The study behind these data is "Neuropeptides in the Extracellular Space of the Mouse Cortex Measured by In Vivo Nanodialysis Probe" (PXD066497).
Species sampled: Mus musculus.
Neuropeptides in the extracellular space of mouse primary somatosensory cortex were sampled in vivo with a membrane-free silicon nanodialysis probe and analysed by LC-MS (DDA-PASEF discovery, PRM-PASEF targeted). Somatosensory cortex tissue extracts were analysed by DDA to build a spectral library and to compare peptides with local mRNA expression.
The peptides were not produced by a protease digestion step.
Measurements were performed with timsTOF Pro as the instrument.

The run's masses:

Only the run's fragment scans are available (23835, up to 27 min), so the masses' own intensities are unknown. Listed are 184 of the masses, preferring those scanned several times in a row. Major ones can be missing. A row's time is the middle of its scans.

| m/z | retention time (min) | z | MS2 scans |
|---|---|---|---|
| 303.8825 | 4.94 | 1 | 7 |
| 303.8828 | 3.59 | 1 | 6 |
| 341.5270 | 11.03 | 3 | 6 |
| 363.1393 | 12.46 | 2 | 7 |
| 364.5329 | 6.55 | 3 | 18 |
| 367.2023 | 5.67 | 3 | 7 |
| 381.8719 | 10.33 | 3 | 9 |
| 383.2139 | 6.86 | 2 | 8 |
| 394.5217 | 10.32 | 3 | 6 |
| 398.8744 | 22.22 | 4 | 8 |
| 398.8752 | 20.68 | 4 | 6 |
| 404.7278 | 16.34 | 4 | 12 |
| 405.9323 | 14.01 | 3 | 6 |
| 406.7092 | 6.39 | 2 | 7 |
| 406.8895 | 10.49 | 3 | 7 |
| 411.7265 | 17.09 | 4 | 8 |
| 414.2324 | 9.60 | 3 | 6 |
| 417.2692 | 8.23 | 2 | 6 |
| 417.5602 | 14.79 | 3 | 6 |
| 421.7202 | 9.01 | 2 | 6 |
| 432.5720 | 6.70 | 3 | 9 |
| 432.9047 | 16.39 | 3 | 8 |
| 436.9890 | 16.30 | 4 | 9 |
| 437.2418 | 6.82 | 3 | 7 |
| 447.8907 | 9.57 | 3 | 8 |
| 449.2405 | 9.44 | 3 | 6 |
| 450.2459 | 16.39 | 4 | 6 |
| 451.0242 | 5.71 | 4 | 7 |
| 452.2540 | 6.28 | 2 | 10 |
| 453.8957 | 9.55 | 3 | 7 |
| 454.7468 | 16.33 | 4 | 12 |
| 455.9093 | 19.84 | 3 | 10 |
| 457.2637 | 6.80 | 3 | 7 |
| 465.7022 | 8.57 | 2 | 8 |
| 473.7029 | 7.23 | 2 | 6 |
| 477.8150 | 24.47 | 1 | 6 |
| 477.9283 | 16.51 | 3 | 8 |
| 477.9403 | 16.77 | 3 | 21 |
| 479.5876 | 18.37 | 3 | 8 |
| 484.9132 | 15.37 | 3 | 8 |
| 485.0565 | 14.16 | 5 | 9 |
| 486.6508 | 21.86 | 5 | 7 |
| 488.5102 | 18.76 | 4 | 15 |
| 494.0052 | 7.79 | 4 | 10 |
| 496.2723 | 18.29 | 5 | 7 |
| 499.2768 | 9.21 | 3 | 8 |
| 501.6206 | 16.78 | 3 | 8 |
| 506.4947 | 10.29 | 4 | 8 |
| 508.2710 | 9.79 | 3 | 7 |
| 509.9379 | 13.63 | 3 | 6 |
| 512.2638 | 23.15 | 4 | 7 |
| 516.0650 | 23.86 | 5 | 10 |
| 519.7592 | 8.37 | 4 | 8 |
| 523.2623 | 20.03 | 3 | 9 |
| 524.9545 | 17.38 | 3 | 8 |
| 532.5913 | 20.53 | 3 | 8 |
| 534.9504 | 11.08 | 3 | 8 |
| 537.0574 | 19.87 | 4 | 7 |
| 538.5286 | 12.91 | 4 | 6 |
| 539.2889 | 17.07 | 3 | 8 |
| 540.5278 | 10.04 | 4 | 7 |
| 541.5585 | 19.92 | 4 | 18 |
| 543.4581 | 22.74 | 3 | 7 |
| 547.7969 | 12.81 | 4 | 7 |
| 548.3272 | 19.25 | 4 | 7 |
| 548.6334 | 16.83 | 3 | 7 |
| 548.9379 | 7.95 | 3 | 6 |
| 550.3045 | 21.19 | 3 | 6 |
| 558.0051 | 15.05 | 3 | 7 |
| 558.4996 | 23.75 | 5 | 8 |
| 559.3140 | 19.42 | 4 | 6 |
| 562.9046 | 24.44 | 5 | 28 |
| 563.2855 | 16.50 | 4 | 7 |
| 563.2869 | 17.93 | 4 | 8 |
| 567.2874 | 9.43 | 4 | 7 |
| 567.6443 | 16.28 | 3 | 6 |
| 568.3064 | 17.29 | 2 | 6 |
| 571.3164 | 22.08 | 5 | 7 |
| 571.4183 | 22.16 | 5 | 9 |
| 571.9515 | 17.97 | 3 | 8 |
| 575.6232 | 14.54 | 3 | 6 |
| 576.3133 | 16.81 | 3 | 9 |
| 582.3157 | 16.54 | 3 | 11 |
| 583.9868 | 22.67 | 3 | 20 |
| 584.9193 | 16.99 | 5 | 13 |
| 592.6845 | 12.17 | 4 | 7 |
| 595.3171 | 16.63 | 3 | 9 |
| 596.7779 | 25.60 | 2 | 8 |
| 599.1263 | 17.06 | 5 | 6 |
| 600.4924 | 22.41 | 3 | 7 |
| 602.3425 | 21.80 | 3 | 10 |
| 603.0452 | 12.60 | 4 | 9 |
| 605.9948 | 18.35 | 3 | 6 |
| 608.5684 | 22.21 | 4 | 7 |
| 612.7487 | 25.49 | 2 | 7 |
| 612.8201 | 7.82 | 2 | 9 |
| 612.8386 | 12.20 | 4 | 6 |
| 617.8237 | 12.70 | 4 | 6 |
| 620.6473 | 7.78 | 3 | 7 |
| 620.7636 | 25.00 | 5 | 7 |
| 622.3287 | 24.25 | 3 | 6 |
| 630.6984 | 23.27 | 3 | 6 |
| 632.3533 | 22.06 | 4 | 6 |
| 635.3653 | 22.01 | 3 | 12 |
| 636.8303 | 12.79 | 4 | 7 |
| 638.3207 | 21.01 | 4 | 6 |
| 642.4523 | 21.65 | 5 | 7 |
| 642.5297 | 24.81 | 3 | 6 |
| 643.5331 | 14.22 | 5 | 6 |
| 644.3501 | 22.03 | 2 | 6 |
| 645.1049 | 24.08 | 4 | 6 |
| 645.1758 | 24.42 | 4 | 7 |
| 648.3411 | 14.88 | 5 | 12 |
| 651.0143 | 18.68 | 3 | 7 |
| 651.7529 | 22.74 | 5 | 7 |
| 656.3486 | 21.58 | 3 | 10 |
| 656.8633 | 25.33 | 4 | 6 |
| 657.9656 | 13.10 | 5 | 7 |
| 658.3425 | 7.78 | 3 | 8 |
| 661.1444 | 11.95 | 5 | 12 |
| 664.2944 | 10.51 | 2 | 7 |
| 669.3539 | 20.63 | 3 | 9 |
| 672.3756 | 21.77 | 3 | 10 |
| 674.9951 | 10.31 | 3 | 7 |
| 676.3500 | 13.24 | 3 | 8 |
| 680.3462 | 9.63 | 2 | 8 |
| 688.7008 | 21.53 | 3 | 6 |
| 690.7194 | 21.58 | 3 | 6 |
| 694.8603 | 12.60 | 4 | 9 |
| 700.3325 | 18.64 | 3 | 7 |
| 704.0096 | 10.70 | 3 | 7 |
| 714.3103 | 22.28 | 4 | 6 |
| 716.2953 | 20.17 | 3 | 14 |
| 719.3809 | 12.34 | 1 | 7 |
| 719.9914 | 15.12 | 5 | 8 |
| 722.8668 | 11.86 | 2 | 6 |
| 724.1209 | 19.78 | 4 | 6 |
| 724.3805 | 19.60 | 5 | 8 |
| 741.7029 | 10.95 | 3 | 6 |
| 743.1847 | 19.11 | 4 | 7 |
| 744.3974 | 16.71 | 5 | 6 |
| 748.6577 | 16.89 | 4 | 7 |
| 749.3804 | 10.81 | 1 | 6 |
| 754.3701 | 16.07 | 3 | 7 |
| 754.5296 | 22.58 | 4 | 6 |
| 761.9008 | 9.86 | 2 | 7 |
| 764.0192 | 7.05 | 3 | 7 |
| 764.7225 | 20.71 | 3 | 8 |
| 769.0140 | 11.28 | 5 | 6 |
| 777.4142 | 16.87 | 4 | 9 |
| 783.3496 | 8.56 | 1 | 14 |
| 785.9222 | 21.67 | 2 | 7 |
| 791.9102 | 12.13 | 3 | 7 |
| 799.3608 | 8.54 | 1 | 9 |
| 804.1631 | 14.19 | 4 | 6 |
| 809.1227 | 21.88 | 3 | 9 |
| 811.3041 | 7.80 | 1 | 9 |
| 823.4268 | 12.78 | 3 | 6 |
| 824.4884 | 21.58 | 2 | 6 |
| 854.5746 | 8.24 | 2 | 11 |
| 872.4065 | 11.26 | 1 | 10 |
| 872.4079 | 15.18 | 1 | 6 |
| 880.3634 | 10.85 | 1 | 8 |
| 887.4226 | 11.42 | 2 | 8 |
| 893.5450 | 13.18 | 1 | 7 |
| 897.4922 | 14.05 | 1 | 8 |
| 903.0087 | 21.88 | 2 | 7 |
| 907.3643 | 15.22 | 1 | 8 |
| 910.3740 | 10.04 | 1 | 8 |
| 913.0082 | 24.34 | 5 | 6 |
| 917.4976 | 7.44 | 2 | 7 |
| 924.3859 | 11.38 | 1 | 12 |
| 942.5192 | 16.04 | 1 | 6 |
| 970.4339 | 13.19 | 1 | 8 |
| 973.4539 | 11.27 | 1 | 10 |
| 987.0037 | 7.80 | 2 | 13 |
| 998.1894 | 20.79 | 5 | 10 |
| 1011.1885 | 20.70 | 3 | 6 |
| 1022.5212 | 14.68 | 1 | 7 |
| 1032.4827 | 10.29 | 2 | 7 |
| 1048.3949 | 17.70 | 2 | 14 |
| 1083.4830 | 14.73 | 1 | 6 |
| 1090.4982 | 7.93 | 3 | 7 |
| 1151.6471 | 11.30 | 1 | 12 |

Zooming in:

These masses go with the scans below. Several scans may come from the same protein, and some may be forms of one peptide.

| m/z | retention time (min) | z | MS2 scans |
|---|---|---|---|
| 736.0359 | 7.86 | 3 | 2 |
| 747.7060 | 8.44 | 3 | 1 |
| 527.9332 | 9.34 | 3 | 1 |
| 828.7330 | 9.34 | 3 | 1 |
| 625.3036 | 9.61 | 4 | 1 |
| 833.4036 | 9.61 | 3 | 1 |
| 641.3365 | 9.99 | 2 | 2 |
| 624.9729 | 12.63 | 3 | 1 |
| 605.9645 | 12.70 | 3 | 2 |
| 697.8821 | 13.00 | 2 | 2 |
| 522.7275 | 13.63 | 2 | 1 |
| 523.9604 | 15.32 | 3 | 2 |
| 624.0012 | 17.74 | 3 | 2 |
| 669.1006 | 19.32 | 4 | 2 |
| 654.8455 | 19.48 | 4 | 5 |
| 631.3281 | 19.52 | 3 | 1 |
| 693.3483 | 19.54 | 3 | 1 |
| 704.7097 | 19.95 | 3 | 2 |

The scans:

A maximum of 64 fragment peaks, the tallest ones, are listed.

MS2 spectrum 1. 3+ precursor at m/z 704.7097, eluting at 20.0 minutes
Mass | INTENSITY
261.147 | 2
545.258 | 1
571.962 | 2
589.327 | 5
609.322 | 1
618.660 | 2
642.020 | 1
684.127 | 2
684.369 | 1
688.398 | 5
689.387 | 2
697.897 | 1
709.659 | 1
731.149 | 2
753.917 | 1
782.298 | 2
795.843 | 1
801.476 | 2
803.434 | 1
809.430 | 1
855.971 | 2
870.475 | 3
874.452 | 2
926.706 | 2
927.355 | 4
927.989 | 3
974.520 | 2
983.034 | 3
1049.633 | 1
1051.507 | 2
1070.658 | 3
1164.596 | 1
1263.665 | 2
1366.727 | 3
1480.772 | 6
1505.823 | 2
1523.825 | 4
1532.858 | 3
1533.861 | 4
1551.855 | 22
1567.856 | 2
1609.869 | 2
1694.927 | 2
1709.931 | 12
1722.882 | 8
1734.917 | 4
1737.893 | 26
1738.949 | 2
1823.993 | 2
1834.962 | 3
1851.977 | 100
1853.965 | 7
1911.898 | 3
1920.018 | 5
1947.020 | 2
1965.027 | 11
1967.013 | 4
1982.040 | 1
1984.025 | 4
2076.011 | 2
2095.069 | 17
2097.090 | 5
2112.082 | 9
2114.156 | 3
Matches:
* (+42.01)-AAYKLVLIRHGESAWNLE, 90%
Protein: Phosphoglycerate mutase 1 (Pgam1, Q9DBJ1)
Peak annotations: 261.147 y2, 589.327 b5, 688.398 b6, 801.476 b7, 974.520 b17-17^2, 983.034 b17^2, 1070.658 b9, 1523.825 y13, 1533.861 b14-18, 1551.855 b14, 1834.962 b16-17, 1851.977 b16, 1947.020 b17-18, 1965.027 b17, 1982.040 y17-17

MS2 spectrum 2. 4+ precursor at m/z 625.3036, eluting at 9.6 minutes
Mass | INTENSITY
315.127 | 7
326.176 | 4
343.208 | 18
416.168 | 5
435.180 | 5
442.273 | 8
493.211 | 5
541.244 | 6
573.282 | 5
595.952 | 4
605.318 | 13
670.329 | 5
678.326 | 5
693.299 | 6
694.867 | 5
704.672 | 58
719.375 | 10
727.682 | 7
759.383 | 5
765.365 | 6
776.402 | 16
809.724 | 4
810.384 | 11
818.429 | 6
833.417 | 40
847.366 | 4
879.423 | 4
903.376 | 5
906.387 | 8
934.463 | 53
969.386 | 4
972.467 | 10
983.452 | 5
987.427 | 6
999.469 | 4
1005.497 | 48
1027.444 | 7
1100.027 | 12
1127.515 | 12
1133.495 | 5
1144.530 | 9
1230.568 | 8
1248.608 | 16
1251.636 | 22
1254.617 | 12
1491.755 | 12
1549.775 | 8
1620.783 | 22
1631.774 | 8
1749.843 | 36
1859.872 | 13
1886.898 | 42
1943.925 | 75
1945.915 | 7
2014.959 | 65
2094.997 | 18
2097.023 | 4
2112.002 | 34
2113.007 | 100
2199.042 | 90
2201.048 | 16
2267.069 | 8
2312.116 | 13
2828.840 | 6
Matches:
* ADLSPAGHEEAKRGGQALRDAGYE, 90%
Protein: Phosphoglycerate mutase 1 (Pgam1, Q9DBJ1)
Peak annotations: 704.672 y20^3, 809.724 y23^3, 972.467 y18^2, 999.469 y19-17^2, 1100.027 y21^2, 1491.755 y14, 1620.783 y15, 1749.843 y16, 1886.898 y17, 1943.925 y18, 2014.959 y19, 2094.997 y20-17, 2112.002 y20, 2199.042 y21, 2312.116 y22

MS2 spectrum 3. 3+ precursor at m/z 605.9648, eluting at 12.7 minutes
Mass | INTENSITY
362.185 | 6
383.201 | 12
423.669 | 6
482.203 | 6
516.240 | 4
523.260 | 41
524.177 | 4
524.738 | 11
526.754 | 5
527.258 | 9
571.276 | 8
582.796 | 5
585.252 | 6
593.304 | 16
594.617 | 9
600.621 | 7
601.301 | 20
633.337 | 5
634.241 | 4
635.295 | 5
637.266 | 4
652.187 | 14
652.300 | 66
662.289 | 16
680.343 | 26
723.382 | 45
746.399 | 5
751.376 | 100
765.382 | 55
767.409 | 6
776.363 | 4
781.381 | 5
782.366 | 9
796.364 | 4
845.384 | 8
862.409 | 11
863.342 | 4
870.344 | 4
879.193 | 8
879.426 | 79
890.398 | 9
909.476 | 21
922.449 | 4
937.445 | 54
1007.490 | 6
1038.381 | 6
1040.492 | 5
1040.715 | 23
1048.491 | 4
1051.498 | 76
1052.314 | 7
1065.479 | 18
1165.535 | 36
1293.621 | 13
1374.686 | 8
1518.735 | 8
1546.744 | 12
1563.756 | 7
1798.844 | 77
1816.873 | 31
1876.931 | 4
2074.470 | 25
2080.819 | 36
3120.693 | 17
Matches:
* IRHGESAWNLENRFS, 99%
Protein: Phosphoglycerate mutase 1 (Pgam1, Q9DBJ1)
Peak annotations: 383.201 y6^2, 523.260 y4, 524.738 y8-17^2, 582.796 b10^2, 593.304 b5, 652.300 y5, 680.343 b6, 723.382 a7, 751.376 b7, 765.382 y6, 862.409 y7-17, 879.426 y7, 937.445 b8, 1048.491 y8-17, 1051.498 b9, 1293.621 b11, 1546.744 b13-17, 1563.756 b13

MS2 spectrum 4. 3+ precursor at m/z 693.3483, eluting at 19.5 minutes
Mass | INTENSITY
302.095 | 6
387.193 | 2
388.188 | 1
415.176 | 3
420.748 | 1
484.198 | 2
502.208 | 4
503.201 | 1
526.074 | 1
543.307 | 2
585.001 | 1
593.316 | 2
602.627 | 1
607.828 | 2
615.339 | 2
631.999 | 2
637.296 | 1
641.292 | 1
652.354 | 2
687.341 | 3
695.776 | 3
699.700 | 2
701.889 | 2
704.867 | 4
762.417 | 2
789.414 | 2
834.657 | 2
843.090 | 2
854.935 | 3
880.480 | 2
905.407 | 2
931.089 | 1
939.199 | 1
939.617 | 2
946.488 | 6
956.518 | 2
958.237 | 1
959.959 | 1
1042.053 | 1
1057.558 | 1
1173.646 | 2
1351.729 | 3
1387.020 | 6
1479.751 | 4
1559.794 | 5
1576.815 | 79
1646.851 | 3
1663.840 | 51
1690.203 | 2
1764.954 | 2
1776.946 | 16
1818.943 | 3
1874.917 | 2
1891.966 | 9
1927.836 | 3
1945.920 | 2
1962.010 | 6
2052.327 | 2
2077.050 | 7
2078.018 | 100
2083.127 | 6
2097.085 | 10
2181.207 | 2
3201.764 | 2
Matches:
* DADLSPAGHEEAKRGGQALR, 90%
Protein: Phosphoglycerate mutase 1 (Pgam1, Q9DBJ1)
Peak annotations: 302.095 b3, 415.176 b4, 484.198 b5-18, 502.208 b5, 543.307 y10^2, 607.828 y11^2, 687.341 parent-18^3, 704.867 y13^2, 946.488 y18^2, 1351.729 y12, 1479.751 y14, 1559.794 y15-17, 1576.815 y15, 1646.851 y16-17, 1663.840 y16, 1776.946 y17, 1874.917 y18-17, 1891.966 y18, 2078.018 parent

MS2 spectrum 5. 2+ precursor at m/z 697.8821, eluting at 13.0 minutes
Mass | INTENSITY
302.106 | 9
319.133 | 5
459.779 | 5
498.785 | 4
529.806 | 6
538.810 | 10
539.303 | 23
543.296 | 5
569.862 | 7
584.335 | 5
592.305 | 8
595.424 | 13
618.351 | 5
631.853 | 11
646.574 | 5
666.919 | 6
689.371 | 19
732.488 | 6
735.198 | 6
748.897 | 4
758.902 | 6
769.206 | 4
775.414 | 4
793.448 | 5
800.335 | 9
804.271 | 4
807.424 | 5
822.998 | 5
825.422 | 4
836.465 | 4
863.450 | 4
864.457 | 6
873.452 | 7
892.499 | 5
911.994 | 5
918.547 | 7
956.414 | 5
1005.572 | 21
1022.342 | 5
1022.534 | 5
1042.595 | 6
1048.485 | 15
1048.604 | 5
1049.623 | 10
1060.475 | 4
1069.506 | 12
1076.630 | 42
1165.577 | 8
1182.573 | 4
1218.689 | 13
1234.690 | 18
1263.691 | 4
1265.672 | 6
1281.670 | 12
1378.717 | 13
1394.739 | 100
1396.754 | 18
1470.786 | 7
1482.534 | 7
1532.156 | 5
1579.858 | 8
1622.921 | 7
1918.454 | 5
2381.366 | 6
Matches:
* LVLIRHGESAWN, 99%
Protein: Phosphoglycerate mutase 1 (Pgam1, Q9DBJ1)
Peak annotations: 459.779 b8^2, 529.806 b10-18^2, 538.810 b10^2, 595.424 b5, 631.853 b11^2, 689.371 parent-17^2, 732.488 b6, 800.335 y7, 918.547 b8, 1005.572 b9, 1069.506 y9, 1076.630 b10, 1165.577 y10-17, 1281.670 y11

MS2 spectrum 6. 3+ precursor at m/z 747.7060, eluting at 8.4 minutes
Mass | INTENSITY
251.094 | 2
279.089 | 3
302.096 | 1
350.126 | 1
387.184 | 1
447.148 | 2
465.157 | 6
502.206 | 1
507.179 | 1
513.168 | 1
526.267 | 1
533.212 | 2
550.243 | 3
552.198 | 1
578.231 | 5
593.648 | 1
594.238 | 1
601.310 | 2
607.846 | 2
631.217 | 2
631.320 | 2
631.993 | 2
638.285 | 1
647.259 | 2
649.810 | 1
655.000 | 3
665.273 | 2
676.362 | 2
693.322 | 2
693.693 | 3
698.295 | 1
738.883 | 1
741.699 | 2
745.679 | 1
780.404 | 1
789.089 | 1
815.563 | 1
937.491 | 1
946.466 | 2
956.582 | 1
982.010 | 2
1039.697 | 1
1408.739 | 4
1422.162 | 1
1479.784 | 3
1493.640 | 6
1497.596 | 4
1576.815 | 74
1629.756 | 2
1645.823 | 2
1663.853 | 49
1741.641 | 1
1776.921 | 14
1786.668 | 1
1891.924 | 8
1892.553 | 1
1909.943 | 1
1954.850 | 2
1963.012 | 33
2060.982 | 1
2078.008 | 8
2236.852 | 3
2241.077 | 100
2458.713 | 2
Relative to scan 4, this peptide measures about 163.07 Da heavier. Shared peaks include that scan's y15, y16 and y17. Shifted by that mass: that scan's b3 to 465.157 (b4 here), b5 to 665.273 (b6 here).
Matches:
* YDADLSPAGHEEAKRGGQALR, 90%
Protein: Phosphoglycerate mutase 1 (Pgam1, Q9DBJ1)
Peak annotations: 302.096 internal DAD, 387.184 internal ADLS, 447.148 b4-18, 465.157 b4, 647.259 b6-18, 665.273 b6, 676.362 y12^2, 741.699 parent-18^3, 780.404 y15-17^2, 937.491 y18-18^2, 956.582 y9, 982.010 y19^2, 1408.739 y13, 1479.784 y14, 1576.815 y15, 1645.823 y16-18, 1663.853 y16, 1776.921 y17, 1963.012 y19, 2060.982 y20-17, 2078.008 y20

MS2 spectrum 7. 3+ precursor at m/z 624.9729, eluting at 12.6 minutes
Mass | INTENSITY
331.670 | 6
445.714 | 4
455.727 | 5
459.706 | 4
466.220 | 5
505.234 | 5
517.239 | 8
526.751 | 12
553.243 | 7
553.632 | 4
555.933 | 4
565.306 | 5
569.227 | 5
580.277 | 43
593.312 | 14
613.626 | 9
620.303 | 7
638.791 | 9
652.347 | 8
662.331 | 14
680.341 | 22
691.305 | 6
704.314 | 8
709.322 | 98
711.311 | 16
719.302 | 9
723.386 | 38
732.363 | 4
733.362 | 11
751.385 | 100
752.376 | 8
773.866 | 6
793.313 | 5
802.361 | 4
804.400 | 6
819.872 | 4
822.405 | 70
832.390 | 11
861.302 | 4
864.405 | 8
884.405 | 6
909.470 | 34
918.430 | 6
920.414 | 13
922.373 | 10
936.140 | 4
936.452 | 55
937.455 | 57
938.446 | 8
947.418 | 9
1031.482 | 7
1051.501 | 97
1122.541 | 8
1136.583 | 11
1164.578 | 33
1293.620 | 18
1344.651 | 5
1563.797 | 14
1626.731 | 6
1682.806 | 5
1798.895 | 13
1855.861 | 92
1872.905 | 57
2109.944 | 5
Against scan 3, the neutral mass is about 57.02 Da heavier. Recurring here: scan 3's b5, b6, b7, b8, b9 and b11. Shifted by that mass: that scan's y4 to 580.277 (y5 here), y5 to 709.322 (y6 here), y6 to 822.405 (y7 here), y7 to 936.452 (y8 here).
Matches:
* IRHGESAWNLENRFSG, 99%
Protein: Phosphoglycerate mutase 1 (Pgam1, Q9DBJ1)
Peak annotations: 331.670 b6-18^2, 517.239 b9-18^2, 553.243 y9-17^2, 580.277 y5, 593.312 b5, 638.791 b11-17^2, 652.347 a6, 662.331 b6-18, 680.341 b6, 691.305 y6-18, 709.322 y6, 723.386 a7, 733.362 b7-18, 751.385 b7, 773.866 b13-17^2, 802.361 y14^2, 804.400 y7-18, 822.405 y7, 918.430 y8-18, 920.414 b8-17, 936.452 y8, 937.455 b8, 1051.501 b9, 1122.541 y9, 1136.583 a10, 1164.578 b10, 1293.620 b11, 1563.797 b13, 1872.905 parent

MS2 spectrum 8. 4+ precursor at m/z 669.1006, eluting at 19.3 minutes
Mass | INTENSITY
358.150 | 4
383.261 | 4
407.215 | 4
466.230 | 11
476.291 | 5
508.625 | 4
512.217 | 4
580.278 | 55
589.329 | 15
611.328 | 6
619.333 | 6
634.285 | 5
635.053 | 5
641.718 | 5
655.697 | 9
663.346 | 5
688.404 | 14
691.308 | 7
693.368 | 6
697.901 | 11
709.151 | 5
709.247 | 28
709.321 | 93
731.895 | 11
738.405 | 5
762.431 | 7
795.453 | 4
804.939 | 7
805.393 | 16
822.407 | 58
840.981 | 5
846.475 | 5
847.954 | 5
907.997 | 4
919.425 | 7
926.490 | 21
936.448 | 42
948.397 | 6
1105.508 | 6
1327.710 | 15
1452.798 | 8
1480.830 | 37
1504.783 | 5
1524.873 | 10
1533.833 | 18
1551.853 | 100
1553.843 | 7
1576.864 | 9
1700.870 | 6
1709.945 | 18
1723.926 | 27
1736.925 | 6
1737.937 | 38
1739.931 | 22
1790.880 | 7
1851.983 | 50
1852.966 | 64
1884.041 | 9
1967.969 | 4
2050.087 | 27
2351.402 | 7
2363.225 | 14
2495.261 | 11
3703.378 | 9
Against scan 1, the neutral mass is about 561.27 Da heavier. The peaks in common include that scan's b5, b6, b14 and b16. Moved by the same mass: scan 1's y2 to 822.407 (y7 here).
Matches:
* (+42.01)-AAYKLVLIRHGESAWNLENRFSG, 90%
Protein: Phosphoglycerate mutase 1 (Pgam1, Q9DBJ1)
Peak annotations: 580.278 y5, 589.329 b5, 655.697 b17^3, 688.404 b6, 691.308 y6-18, 709.321 y6, 805.393 y7-17, 822.407 y7, 919.425 y8-17, 926.490 b16^2, 936.448 y8, 1105.508 y9-17, 1480.830 b13, 1533.833 b14-18, 1551.853 b14, 1709.945 a15, 1737.937 b15, 1851.983 b16, 1967.969 y17-18

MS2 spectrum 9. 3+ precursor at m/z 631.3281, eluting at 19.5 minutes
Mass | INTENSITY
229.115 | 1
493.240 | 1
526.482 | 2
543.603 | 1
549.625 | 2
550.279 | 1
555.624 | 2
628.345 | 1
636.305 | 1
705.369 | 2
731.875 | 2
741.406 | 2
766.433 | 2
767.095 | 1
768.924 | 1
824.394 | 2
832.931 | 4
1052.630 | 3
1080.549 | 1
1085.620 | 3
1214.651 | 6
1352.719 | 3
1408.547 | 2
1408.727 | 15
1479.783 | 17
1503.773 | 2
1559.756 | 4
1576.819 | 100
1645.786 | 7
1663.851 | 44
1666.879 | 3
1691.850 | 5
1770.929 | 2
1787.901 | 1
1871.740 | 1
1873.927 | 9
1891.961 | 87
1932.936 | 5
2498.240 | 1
Compared with scan 4, this peptide measures about 186.06 Da lighter. The peaks in common include that scan's y14, y15 and y16. Moved by the same mass: scan 4's b4 to 229.115 (b2 here).
Matches:
* DLSPAGHEEAKRGGQALR, 90%
Protein: Phosphoglycerate mutase 1 (Pgam1, Q9DBJ1)
Peak annotations: 229.115 b2, 731.875 y14-17^2, 1085.620 y10, 1214.651 y11, 1408.727 y13, 1479.783 y14, 1576.819 y15, 1663.851 y16, 1891.961 parent

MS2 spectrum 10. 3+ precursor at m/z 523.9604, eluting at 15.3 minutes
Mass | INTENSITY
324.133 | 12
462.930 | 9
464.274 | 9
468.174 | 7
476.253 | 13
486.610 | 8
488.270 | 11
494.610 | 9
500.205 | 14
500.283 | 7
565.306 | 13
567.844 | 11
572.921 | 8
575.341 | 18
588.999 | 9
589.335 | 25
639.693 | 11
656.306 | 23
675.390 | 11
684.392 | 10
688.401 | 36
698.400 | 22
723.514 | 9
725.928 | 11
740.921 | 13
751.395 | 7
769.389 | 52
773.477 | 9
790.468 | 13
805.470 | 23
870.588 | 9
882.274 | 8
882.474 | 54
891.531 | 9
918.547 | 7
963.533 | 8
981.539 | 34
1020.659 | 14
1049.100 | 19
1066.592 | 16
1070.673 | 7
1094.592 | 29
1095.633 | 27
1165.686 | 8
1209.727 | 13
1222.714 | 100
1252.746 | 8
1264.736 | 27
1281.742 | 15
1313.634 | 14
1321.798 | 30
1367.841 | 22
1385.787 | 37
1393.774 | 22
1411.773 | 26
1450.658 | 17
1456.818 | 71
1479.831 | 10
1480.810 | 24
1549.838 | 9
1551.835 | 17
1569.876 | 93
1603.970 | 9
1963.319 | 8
Compared with scan 1, the neutral mass is about 542.25 Da lighter. Shared peaks include that scan's b5, b6 and b9.
Matches:
* (+42.01)-AAYKLVLIRHGESA, 99%
Protein: Phosphoglycerate mutase 1 (Pgam1, Q9DBJ1)
Peak annotations: 476.253 b4, 500.205 y5, 589.335 b5, 656.306 y6, 684.392 y12-18^2, 688.401 b6, 740.921 b13^2, 751.395 y7-18, 769.389 y7, 882.474 y8, 963.533 y9-18, 981.539 y9, 1070.673 b9, 1222.714 y11, 1264.736 b11, 1385.787 y12, 1393.774 b12, 1456.818 y13, 1480.810 b13

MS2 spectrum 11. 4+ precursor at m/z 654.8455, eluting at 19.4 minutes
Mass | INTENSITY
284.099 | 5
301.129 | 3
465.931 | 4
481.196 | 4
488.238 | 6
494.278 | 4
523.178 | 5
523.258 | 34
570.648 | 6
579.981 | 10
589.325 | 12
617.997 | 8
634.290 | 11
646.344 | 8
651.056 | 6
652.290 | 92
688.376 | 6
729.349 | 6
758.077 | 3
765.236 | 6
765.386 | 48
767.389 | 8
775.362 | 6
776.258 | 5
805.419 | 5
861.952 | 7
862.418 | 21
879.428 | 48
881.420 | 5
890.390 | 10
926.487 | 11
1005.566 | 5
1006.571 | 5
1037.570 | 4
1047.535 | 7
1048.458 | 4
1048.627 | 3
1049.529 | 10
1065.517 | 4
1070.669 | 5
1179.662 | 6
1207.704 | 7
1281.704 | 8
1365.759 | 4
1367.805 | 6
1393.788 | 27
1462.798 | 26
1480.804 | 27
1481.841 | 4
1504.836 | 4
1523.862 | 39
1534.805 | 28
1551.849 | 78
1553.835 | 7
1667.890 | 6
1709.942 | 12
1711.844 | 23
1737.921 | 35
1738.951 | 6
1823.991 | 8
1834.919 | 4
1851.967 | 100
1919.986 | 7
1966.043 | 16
Compared with scan 8, this peptide measures about 57.02 Da lighter. Recurring here: scan 8's b5, b13, b14, b15, b16 and b16^2. Shifted by that mass: that scan's y5 to 523.258 (y4 here), y6 to 652.290 (y5 here), y7 to 765.386 (y6 here), y8 to 879.428 (y7 here).
Matches:
* (+42.01)-AAYKLVLIRHGESAWNLENRFS, 90%
Protein: Phosphoglycerate mutase 1 (Pgam1, Q9DBJ1)
Peak annotations: 301.129 internal WN, 494.278 b13^3, 523.258 y4, 579.981 b15^3, 589.325 b5, 617.997 b16^3, 634.290 y5-18, 652.290 y5, 765.386 y6, 879.428 y7, 926.487 b16^2, 1047.535 b18^2, 1048.458 y8-17, 1065.517 y8, 1070.669 b9, 1207.704 b10, 1393.788 b12, 1462.798 b13-18, 1480.804 b13, 1523.862 a14, 1534.805 b14-17, 1551.849 b14, 1709.942 a15, 1737.921 b15, 1834.919 b16-17, 1851.967 b16

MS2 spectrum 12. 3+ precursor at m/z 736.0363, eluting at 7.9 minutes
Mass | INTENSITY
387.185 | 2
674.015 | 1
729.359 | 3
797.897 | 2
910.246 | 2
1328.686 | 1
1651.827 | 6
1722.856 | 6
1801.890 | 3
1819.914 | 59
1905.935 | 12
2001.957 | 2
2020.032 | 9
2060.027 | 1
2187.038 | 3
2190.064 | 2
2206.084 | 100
Relative to scan 2, the neutral mass is about 292.10 Da lighter. Shifted by that mass: scan 2's y15 to 1328.686 (y13 here), y18 to 1651.827 (y16 here), y19 to 1722.856 (y17 here), y20 to 1819.914 (y18 here), y22 to 2020.032 (y20 here).
Matches:
* ADLSPAGHEEAKRGGQALRDAG, 90%
Protein: Phosphoglycerate mutase 1 (Pgam1, Q9DBJ1)
Peak annotations: 387.185 b4, 674.015 y20^3, 797.897 y15^2, 1328.686 y13, 1651.827 y16, 1722.856 y17, 1801.890 y18-18, 1819.914 y18, 2020.032 y20, 2060.027 b20, 2206.084 parent

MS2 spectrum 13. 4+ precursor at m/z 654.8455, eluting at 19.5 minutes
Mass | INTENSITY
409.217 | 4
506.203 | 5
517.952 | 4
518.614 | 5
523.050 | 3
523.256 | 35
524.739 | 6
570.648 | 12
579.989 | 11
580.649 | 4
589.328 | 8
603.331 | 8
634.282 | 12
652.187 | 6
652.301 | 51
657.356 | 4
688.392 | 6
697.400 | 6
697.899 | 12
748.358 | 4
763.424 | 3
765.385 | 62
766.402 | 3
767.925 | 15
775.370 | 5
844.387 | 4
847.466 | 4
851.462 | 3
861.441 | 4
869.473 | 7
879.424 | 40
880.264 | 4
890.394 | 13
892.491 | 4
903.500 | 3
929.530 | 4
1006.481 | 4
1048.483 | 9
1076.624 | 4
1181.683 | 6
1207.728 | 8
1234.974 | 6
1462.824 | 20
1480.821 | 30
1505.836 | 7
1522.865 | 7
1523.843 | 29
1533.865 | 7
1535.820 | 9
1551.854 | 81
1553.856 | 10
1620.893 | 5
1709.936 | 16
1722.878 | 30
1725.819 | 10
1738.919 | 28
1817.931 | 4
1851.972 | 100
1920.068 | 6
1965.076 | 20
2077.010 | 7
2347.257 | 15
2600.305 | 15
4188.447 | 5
Same precursor as scan 11 and at about the same time. Recurring here: scan 11's b13, b14, b15^3, b16, y4, y5, y6 and y7.
Matches:
* (+42.01)-AAYKLVLIRHGESAWNLENRFS, 99%
Protein: Phosphoglycerate mutase 1 (Pgam1, Q9DBJ1)
Peak annotations: 409.217 y3, 517.952 b14^3, 523.256 y4, 524.739 y8-17^2, 579.989 b15^3, 589.328 b5, 634.282 y5-18, 652.301 y5, 688.392 b6, 697.400 b12^2, 748.358 y6-17, 765.385 y6, 767.925 b14-17^2, 869.473 b15^2, 879.424 y7, 1048.483 y8-17, 1207.728 b10, 1462.824 b13-18, 1480.821 b13, 1533.865 b14-18, 1551.854 b14, 1851.972 b16, 1965.076 b17, 2347.257 b20-17

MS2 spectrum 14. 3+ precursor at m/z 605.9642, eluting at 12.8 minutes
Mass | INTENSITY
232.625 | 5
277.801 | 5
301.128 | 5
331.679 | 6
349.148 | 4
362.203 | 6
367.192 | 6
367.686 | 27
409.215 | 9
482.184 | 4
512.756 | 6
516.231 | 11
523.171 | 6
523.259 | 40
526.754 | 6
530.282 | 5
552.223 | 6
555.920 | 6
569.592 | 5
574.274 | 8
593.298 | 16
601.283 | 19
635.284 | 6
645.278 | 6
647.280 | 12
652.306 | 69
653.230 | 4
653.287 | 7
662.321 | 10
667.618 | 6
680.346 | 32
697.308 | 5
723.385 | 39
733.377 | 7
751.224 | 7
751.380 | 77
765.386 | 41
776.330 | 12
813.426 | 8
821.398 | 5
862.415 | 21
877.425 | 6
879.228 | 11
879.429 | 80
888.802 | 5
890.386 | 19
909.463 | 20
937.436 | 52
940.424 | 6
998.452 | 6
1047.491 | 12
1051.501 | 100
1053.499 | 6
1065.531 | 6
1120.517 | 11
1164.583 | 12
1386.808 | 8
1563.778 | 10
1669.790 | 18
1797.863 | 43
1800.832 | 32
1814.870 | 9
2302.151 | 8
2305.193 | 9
Same precursor as scan 3 and at about the same time. Recurring here: scan 3's b6, b7, b9, b13, y4, y5, y6 and y7.
Matches:
* IRHGESAWNLENRFS, 99%
Protein: Phosphoglycerate mutase 1 (Pgam1, Q9DBJ1)
Peak annotations: 301.128 internal WN, 367.192 b7-18^2, 367.686 b7-17^2, 409.215 y3, 523.259 y4, 635.284 y5-17, 652.306 y5, 680.346 b6, 723.385 a7, 733.377 b7-18, 751.380 b7, 765.386 y6, 862.415 y7-17, 879.429 y7, 1047.491 y8-18, 1051.501 b9, 1164.583 b10, 1563.778 b13

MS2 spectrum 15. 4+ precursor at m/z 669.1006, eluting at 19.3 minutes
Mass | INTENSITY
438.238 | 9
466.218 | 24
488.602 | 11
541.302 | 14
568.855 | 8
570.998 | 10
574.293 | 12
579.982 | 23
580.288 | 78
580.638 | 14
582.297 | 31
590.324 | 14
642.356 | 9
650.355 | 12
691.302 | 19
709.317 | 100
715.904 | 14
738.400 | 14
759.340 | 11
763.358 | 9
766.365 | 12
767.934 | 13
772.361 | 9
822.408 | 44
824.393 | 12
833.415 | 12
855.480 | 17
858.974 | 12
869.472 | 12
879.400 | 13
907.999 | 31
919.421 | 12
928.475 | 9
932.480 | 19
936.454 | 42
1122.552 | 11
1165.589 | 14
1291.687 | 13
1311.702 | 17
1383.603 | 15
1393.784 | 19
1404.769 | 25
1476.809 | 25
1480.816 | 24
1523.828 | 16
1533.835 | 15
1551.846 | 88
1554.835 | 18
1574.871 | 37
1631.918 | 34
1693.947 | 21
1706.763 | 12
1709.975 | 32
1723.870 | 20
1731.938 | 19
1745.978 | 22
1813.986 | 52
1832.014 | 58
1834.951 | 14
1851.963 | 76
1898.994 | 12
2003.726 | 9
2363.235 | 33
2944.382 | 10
The same precursor as scan 8 and at about the same time. Recurring here: scan 8's b13, b14, b16, y5, y6, y7 and y8.
Matches:
* (+42.01)-AAYKLVLIRHGESAWNLENRFSG, 90%
Protein: Phosphoglycerate mutase 1 (Pgam1, Q9DBJ1)
Peak annotations: 579.982 b15^3, 580.288 y5, 691.302 y6-18, 709.317 y6, 767.934 b14-17^2, 822.408 y7, 869.472 b15^2, 919.421 y8-17, 936.454 y8, 1122.552 y9, 1393.784 b12, 1480.816 b13, 1533.835 b14-18, 1551.846 b14, 1834.951 b16-17, 1851.963 b16
Probably co-isolated: VREPVNAKPNWLAVGLSVG (3+, m/z 669.38): 1291.687 b11, 1404.769 b12, 1574.871 b14, 1832.014 b17

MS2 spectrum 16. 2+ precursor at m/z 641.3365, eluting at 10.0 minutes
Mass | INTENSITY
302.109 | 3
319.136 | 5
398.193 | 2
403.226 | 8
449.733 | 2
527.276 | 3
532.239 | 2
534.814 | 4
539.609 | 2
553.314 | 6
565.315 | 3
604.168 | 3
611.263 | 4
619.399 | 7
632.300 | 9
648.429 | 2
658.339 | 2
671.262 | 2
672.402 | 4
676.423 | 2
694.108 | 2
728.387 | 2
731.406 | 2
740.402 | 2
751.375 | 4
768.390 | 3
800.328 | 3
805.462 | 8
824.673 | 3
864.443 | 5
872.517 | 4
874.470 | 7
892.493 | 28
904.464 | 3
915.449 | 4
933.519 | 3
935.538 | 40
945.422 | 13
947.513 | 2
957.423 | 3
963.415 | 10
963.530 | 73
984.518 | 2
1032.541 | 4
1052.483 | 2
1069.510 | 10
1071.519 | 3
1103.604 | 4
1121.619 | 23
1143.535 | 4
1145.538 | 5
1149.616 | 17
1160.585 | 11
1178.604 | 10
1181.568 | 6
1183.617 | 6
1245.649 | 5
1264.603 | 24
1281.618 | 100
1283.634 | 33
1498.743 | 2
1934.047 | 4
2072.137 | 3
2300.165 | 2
Compared with scan 5, the neutral mass is about 113.09 Da lighter. Shared peaks include scan 5's y7 and y9. Moved by the same mass: that scan's b6 to 619.399 (b5 here), b8 to 805.462 (b7 here), b9 to 892.493 (b8 here), b10 to 963.530 (b9 here).
Matches:
* VLIRHGESAWN, 99%
Protein: Phosphoglycerate mutase 1 (Pgam1, Q9DBJ1)
Peak annotations: 302.109 y2-17, 319.136 y2, 619.399 b5, 648.429 a6, 676.423 b6, 800.328 y7, 805.462 b7, 892.493 b8, 935.538 a9, 963.530 b9, 1052.483 y9-17, 1069.510 y9, 1121.619 a10, 1149.616 b10

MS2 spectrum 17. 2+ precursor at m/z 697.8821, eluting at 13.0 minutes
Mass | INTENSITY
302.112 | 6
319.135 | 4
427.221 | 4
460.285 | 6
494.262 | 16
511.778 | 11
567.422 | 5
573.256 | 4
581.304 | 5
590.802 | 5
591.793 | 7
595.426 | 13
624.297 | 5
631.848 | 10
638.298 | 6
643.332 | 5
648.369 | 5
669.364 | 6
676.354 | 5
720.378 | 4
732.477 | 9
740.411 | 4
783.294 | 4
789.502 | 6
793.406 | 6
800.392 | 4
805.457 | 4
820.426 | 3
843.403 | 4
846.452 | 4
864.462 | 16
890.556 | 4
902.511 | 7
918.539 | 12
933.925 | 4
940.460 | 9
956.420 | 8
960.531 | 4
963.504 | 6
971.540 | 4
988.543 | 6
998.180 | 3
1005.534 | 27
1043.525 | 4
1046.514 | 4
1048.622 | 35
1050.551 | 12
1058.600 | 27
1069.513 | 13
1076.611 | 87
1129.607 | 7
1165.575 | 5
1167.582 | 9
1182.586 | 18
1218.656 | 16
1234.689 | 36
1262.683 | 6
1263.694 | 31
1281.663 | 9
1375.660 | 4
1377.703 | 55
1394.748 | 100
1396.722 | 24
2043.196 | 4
The same precursor as scan 5 and at about the same time. Recurring here: scan 5's b5, b6, b8, b10, b11^2, y9 and y11.
Matches:
* LVLIRHGESAWN, 99%
Protein: Phosphoglycerate mutase 1 (Pgam1, Q9DBJ1)
Peak annotations: 302.112 y2-17, 319.135 y2, 591.793 y10^2, 595.426 b5, 631.848 b11^2, 732.477 b6, 783.294 y7-17, 789.502 b7, 918.539 b8, 956.420 y8, 988.543 b9-17, 1058.600 b10-18, 1069.513 y9, 1076.611 b10, 1165.575 y10-17, 1182.586 y10, 1234.689 a11, 1262.683 b11, 1281.663 y11

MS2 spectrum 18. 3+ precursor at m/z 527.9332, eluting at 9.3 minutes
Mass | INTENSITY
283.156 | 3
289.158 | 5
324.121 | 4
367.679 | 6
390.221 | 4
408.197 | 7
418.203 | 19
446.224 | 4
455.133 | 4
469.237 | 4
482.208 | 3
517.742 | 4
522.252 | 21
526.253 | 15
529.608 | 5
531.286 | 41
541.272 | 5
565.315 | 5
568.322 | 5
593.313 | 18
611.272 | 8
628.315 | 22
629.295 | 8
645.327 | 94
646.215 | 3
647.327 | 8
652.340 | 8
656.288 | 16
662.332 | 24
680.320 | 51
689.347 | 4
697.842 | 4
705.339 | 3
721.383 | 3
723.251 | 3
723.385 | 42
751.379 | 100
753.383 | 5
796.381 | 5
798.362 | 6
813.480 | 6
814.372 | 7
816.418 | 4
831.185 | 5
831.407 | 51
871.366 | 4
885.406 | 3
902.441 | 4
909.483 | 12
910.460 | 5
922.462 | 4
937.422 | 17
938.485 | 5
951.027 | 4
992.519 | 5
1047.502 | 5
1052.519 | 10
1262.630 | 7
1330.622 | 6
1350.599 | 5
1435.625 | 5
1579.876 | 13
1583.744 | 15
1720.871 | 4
Relative to scan 14, this peptide measures about 234.09 Da lighter. Recurring here: that scan's b7. Moved by the same mass: scan 14's y4 to 289.158 (y2 here), y5 to 418.203 (y3 here), y6 to 531.286 (y4 here), y7 to 645.327 (y5 here).
Matches:
* IRHGESAWNLENR, 99%
Protein: Phosphoglycerate mutase 1 (Pgam1, Q9DBJ1)
Peak annotations: 289.158 y2, 367.679 b7-17^2, 390.221 b3-17, 418.203 y3, 469.237 b8^2, 517.742 b9-17^2, 522.252 parent-17^3, 526.253 b9^2, 531.286 y4, 565.315 a5, 593.313 b5, 645.327 y5, 647.327 b11^2, 662.332 b6-18, 723.385 a7, 751.379 b7, 814.372 y6-17, 831.407 y6, 885.406 y7-17, 902.441 y7

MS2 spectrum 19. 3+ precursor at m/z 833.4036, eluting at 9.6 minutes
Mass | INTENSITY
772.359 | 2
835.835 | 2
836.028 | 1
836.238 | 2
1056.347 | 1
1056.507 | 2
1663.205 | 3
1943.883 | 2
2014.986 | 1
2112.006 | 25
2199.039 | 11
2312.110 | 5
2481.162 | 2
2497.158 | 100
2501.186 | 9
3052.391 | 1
Same neutral mass as scan 2, in a different charge state and at about the same time. Recurring here: scan 2's y20, y21 and y22.
Matches:
* ADLSPAGHEEAKRGGQALRDAGYE, 60%
* something unlisted, 40%
Protein: Phosphoglycerate mutase 1 (Pgam1, Q9DBJ1), if the peptide is right
Peak annotations: 1056.507 y20^2, 2112.006 y20, 2199.039 y21, 2312.110 y22

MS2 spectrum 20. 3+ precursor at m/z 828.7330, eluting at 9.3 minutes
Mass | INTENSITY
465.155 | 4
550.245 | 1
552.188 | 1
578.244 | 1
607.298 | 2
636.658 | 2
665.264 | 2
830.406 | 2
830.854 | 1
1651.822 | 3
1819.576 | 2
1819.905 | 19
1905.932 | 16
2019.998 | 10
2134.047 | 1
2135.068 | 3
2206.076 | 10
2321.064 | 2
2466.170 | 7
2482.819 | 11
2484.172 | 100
Relative to scan 6, the neutral mass is about 243.08 Da heavier. Recurring here: scan 6's b4 and b6. Moved by the same mass: scan 6's y13 to 1651.822 (y16 here), y15 to 1819.905 (y18 here), y17 to 2019.998 (y20 here), y19 to 2206.076 (y22 here).
Matches:
* YDADLSPAGHEEAKRGGQALRDAG, 90%
Protein: Phosphoglycerate mutase 1 (Pgam1, Q9DBJ1)
Peak annotations: 465.155 b4, 550.245 a5, 578.244 b5, 665.264 b6, 1651.822 y16, 1819.905 y18, 2019.998 y20, 2135.068 y21, 2206.076 y22, 2321.064 b22-17, 2484.172 parent

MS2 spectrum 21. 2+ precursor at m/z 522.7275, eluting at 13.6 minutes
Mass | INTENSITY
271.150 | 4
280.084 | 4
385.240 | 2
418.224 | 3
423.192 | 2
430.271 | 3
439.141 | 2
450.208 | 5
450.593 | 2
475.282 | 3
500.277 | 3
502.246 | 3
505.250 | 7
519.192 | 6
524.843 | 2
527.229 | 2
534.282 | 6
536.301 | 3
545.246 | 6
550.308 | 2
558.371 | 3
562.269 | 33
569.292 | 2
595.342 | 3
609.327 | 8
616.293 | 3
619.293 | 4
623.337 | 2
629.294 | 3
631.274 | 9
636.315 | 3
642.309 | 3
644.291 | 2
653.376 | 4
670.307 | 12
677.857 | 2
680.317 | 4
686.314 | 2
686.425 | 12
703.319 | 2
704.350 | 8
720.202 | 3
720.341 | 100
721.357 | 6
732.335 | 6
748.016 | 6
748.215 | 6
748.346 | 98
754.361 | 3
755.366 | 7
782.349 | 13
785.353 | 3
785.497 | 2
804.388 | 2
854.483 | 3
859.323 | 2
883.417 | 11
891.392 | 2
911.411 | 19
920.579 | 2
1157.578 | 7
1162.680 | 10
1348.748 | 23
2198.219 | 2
Matches:
* NRFSGWYD, 95%
Protein: Phosphoglycerate mutase 1 (Pgam1, Q9DBJ1)
Peak annotations: 271.150 b2, 418.224 b3, 505.250 b4, 545.246 b5-17, 562.269 b5, 748.346 b6, 883.417 a7, 911.411 b7

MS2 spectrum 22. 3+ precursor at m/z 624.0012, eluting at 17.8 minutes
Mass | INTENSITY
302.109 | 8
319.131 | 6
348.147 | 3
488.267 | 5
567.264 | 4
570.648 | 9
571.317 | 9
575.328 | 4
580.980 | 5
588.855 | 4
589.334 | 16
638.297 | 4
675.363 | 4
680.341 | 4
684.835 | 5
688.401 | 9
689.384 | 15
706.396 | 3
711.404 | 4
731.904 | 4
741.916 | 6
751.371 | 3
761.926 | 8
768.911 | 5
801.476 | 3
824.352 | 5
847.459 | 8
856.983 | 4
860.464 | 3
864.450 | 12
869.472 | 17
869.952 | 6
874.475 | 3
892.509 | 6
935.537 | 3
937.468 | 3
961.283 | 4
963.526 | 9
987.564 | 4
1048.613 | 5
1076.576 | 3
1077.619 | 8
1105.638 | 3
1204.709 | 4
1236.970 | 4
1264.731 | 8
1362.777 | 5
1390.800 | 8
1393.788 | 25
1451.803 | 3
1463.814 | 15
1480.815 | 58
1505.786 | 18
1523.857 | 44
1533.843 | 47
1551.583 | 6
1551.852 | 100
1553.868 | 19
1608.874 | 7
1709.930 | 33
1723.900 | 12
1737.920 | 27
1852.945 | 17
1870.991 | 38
Relative to scan 1, the neutral mass is about 242.13 Da lighter. The peaks in common include that scan's b5, b6, b7 and b14.
Matches:
* (+42.01)-AAYKLVLIRHGESAWN, 99%
Protein: Phosphoglycerate mutase 1 (Pgam1, Q9DBJ1)
Peak annotations: 302.109 y2-17, 348.147 b3, 571.317 b5-18, 589.334 b5, 688.401 b6, 731.904 b13-18^2, 761.926 y13^2, 801.476 b7, 860.464 b15-18^2, 869.472 b15^2, 869.952 y15-18^2, 1264.731 b11, 1393.788 b12, 1463.814 b13-17, 1480.815 b13, 1505.786 y13-17, 1523.857 a14, 1533.843 b14-18, 1551.852 b14, 1709.930 a15, 1737.920 b15

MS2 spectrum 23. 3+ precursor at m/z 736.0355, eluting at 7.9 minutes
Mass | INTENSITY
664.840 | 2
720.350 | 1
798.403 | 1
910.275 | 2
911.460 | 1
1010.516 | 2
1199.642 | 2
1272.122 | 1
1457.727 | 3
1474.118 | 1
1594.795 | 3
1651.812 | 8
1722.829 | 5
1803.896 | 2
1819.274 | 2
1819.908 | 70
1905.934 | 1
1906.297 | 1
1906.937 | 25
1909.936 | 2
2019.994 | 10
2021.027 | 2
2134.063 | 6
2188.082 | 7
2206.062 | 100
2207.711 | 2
Same precursor as scan 12 and at about the same time. Recurring here: that scan's y16, y17, y18 and y20.
Matches:
* ADLSPAGHEEAKRGGQALRDAG, 90%
Protein: Phosphoglycerate mutase 1 (Pgam1, Q9DBJ1)
Peak annotations: 664.840 y13^2, 1010.516 y20^2, 1199.642 y12, 1457.727 y14, 1594.795 y15, 1651.812 y16, 1722.829 y17, 1819.908 y18, 1906.937 y19, 2019.994 y20

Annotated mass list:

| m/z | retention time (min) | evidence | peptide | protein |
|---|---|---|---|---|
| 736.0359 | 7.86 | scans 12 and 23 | ADLSPAGHEEAKRGGQALRDAG | Pgam1 |
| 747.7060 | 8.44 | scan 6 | YDADLSPAGHEEAKRGGQALR | Pgam1 |
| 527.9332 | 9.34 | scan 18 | IRHGESAWNLENR | Pgam1 |
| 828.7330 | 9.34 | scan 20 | YDADLSPAGHEEAKRGGQALRDAG | Pgam1 |
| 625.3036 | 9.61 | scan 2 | ADLSPAGHEEAKRGGQALRDAGYE | Pgam1 |
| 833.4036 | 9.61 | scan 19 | ADLSPAGHEEAKRGGQALRDAGYE (uncertain) | Pgam1, if the peptide is right |
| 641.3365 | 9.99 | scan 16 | VLIRHGESAWN | Pgam1 |
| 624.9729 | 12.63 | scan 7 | IRHGESAWNLENRFSG | Pgam1 |
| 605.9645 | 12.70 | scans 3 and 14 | IRHGESAWNLENRFS | Pgam1 |
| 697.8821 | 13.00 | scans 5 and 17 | LVLIRHGESAWN | Pgam1 |
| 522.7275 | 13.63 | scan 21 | NRFSGWYD | Pgam1 |
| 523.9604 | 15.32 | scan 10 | (+42.01)-AAYKLVLIRHGESA | Pgam1 |
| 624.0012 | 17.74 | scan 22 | (+42.01)-AAYKLVLIRHGESAWN | Pgam1 |
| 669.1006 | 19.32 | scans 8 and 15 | (+42.01)-AAYKLVLIRHGESAWNLENRFSG | Pgam1 |
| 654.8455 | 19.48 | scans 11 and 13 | (+42.01)-AAYKLVLIRHGESAWNLENRFS | Pgam1 |
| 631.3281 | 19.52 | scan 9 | DLSPAGHEEAKRGGQALR | Pgam1 |
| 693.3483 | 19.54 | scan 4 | DADLSPAGHEEAKRGGQALR | Pgam1 |
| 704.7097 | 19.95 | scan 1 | (+42.01)-AAYKLVLIRHGESAWNLE | Pgam1 |

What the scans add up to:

- Scans 1, 2, 3, 4, 5, 6, 7, 8, 9, 10, 11, 12, 13, 14, 15, 16, 17, 18, 20, 21, 22 and 23: 17 peptides of Phosphoglycerate mutase 1 (Pgam1, Q9DBJ1). These scans cover residues 2-51 of its 254 residues. Scan 19 may belong here too.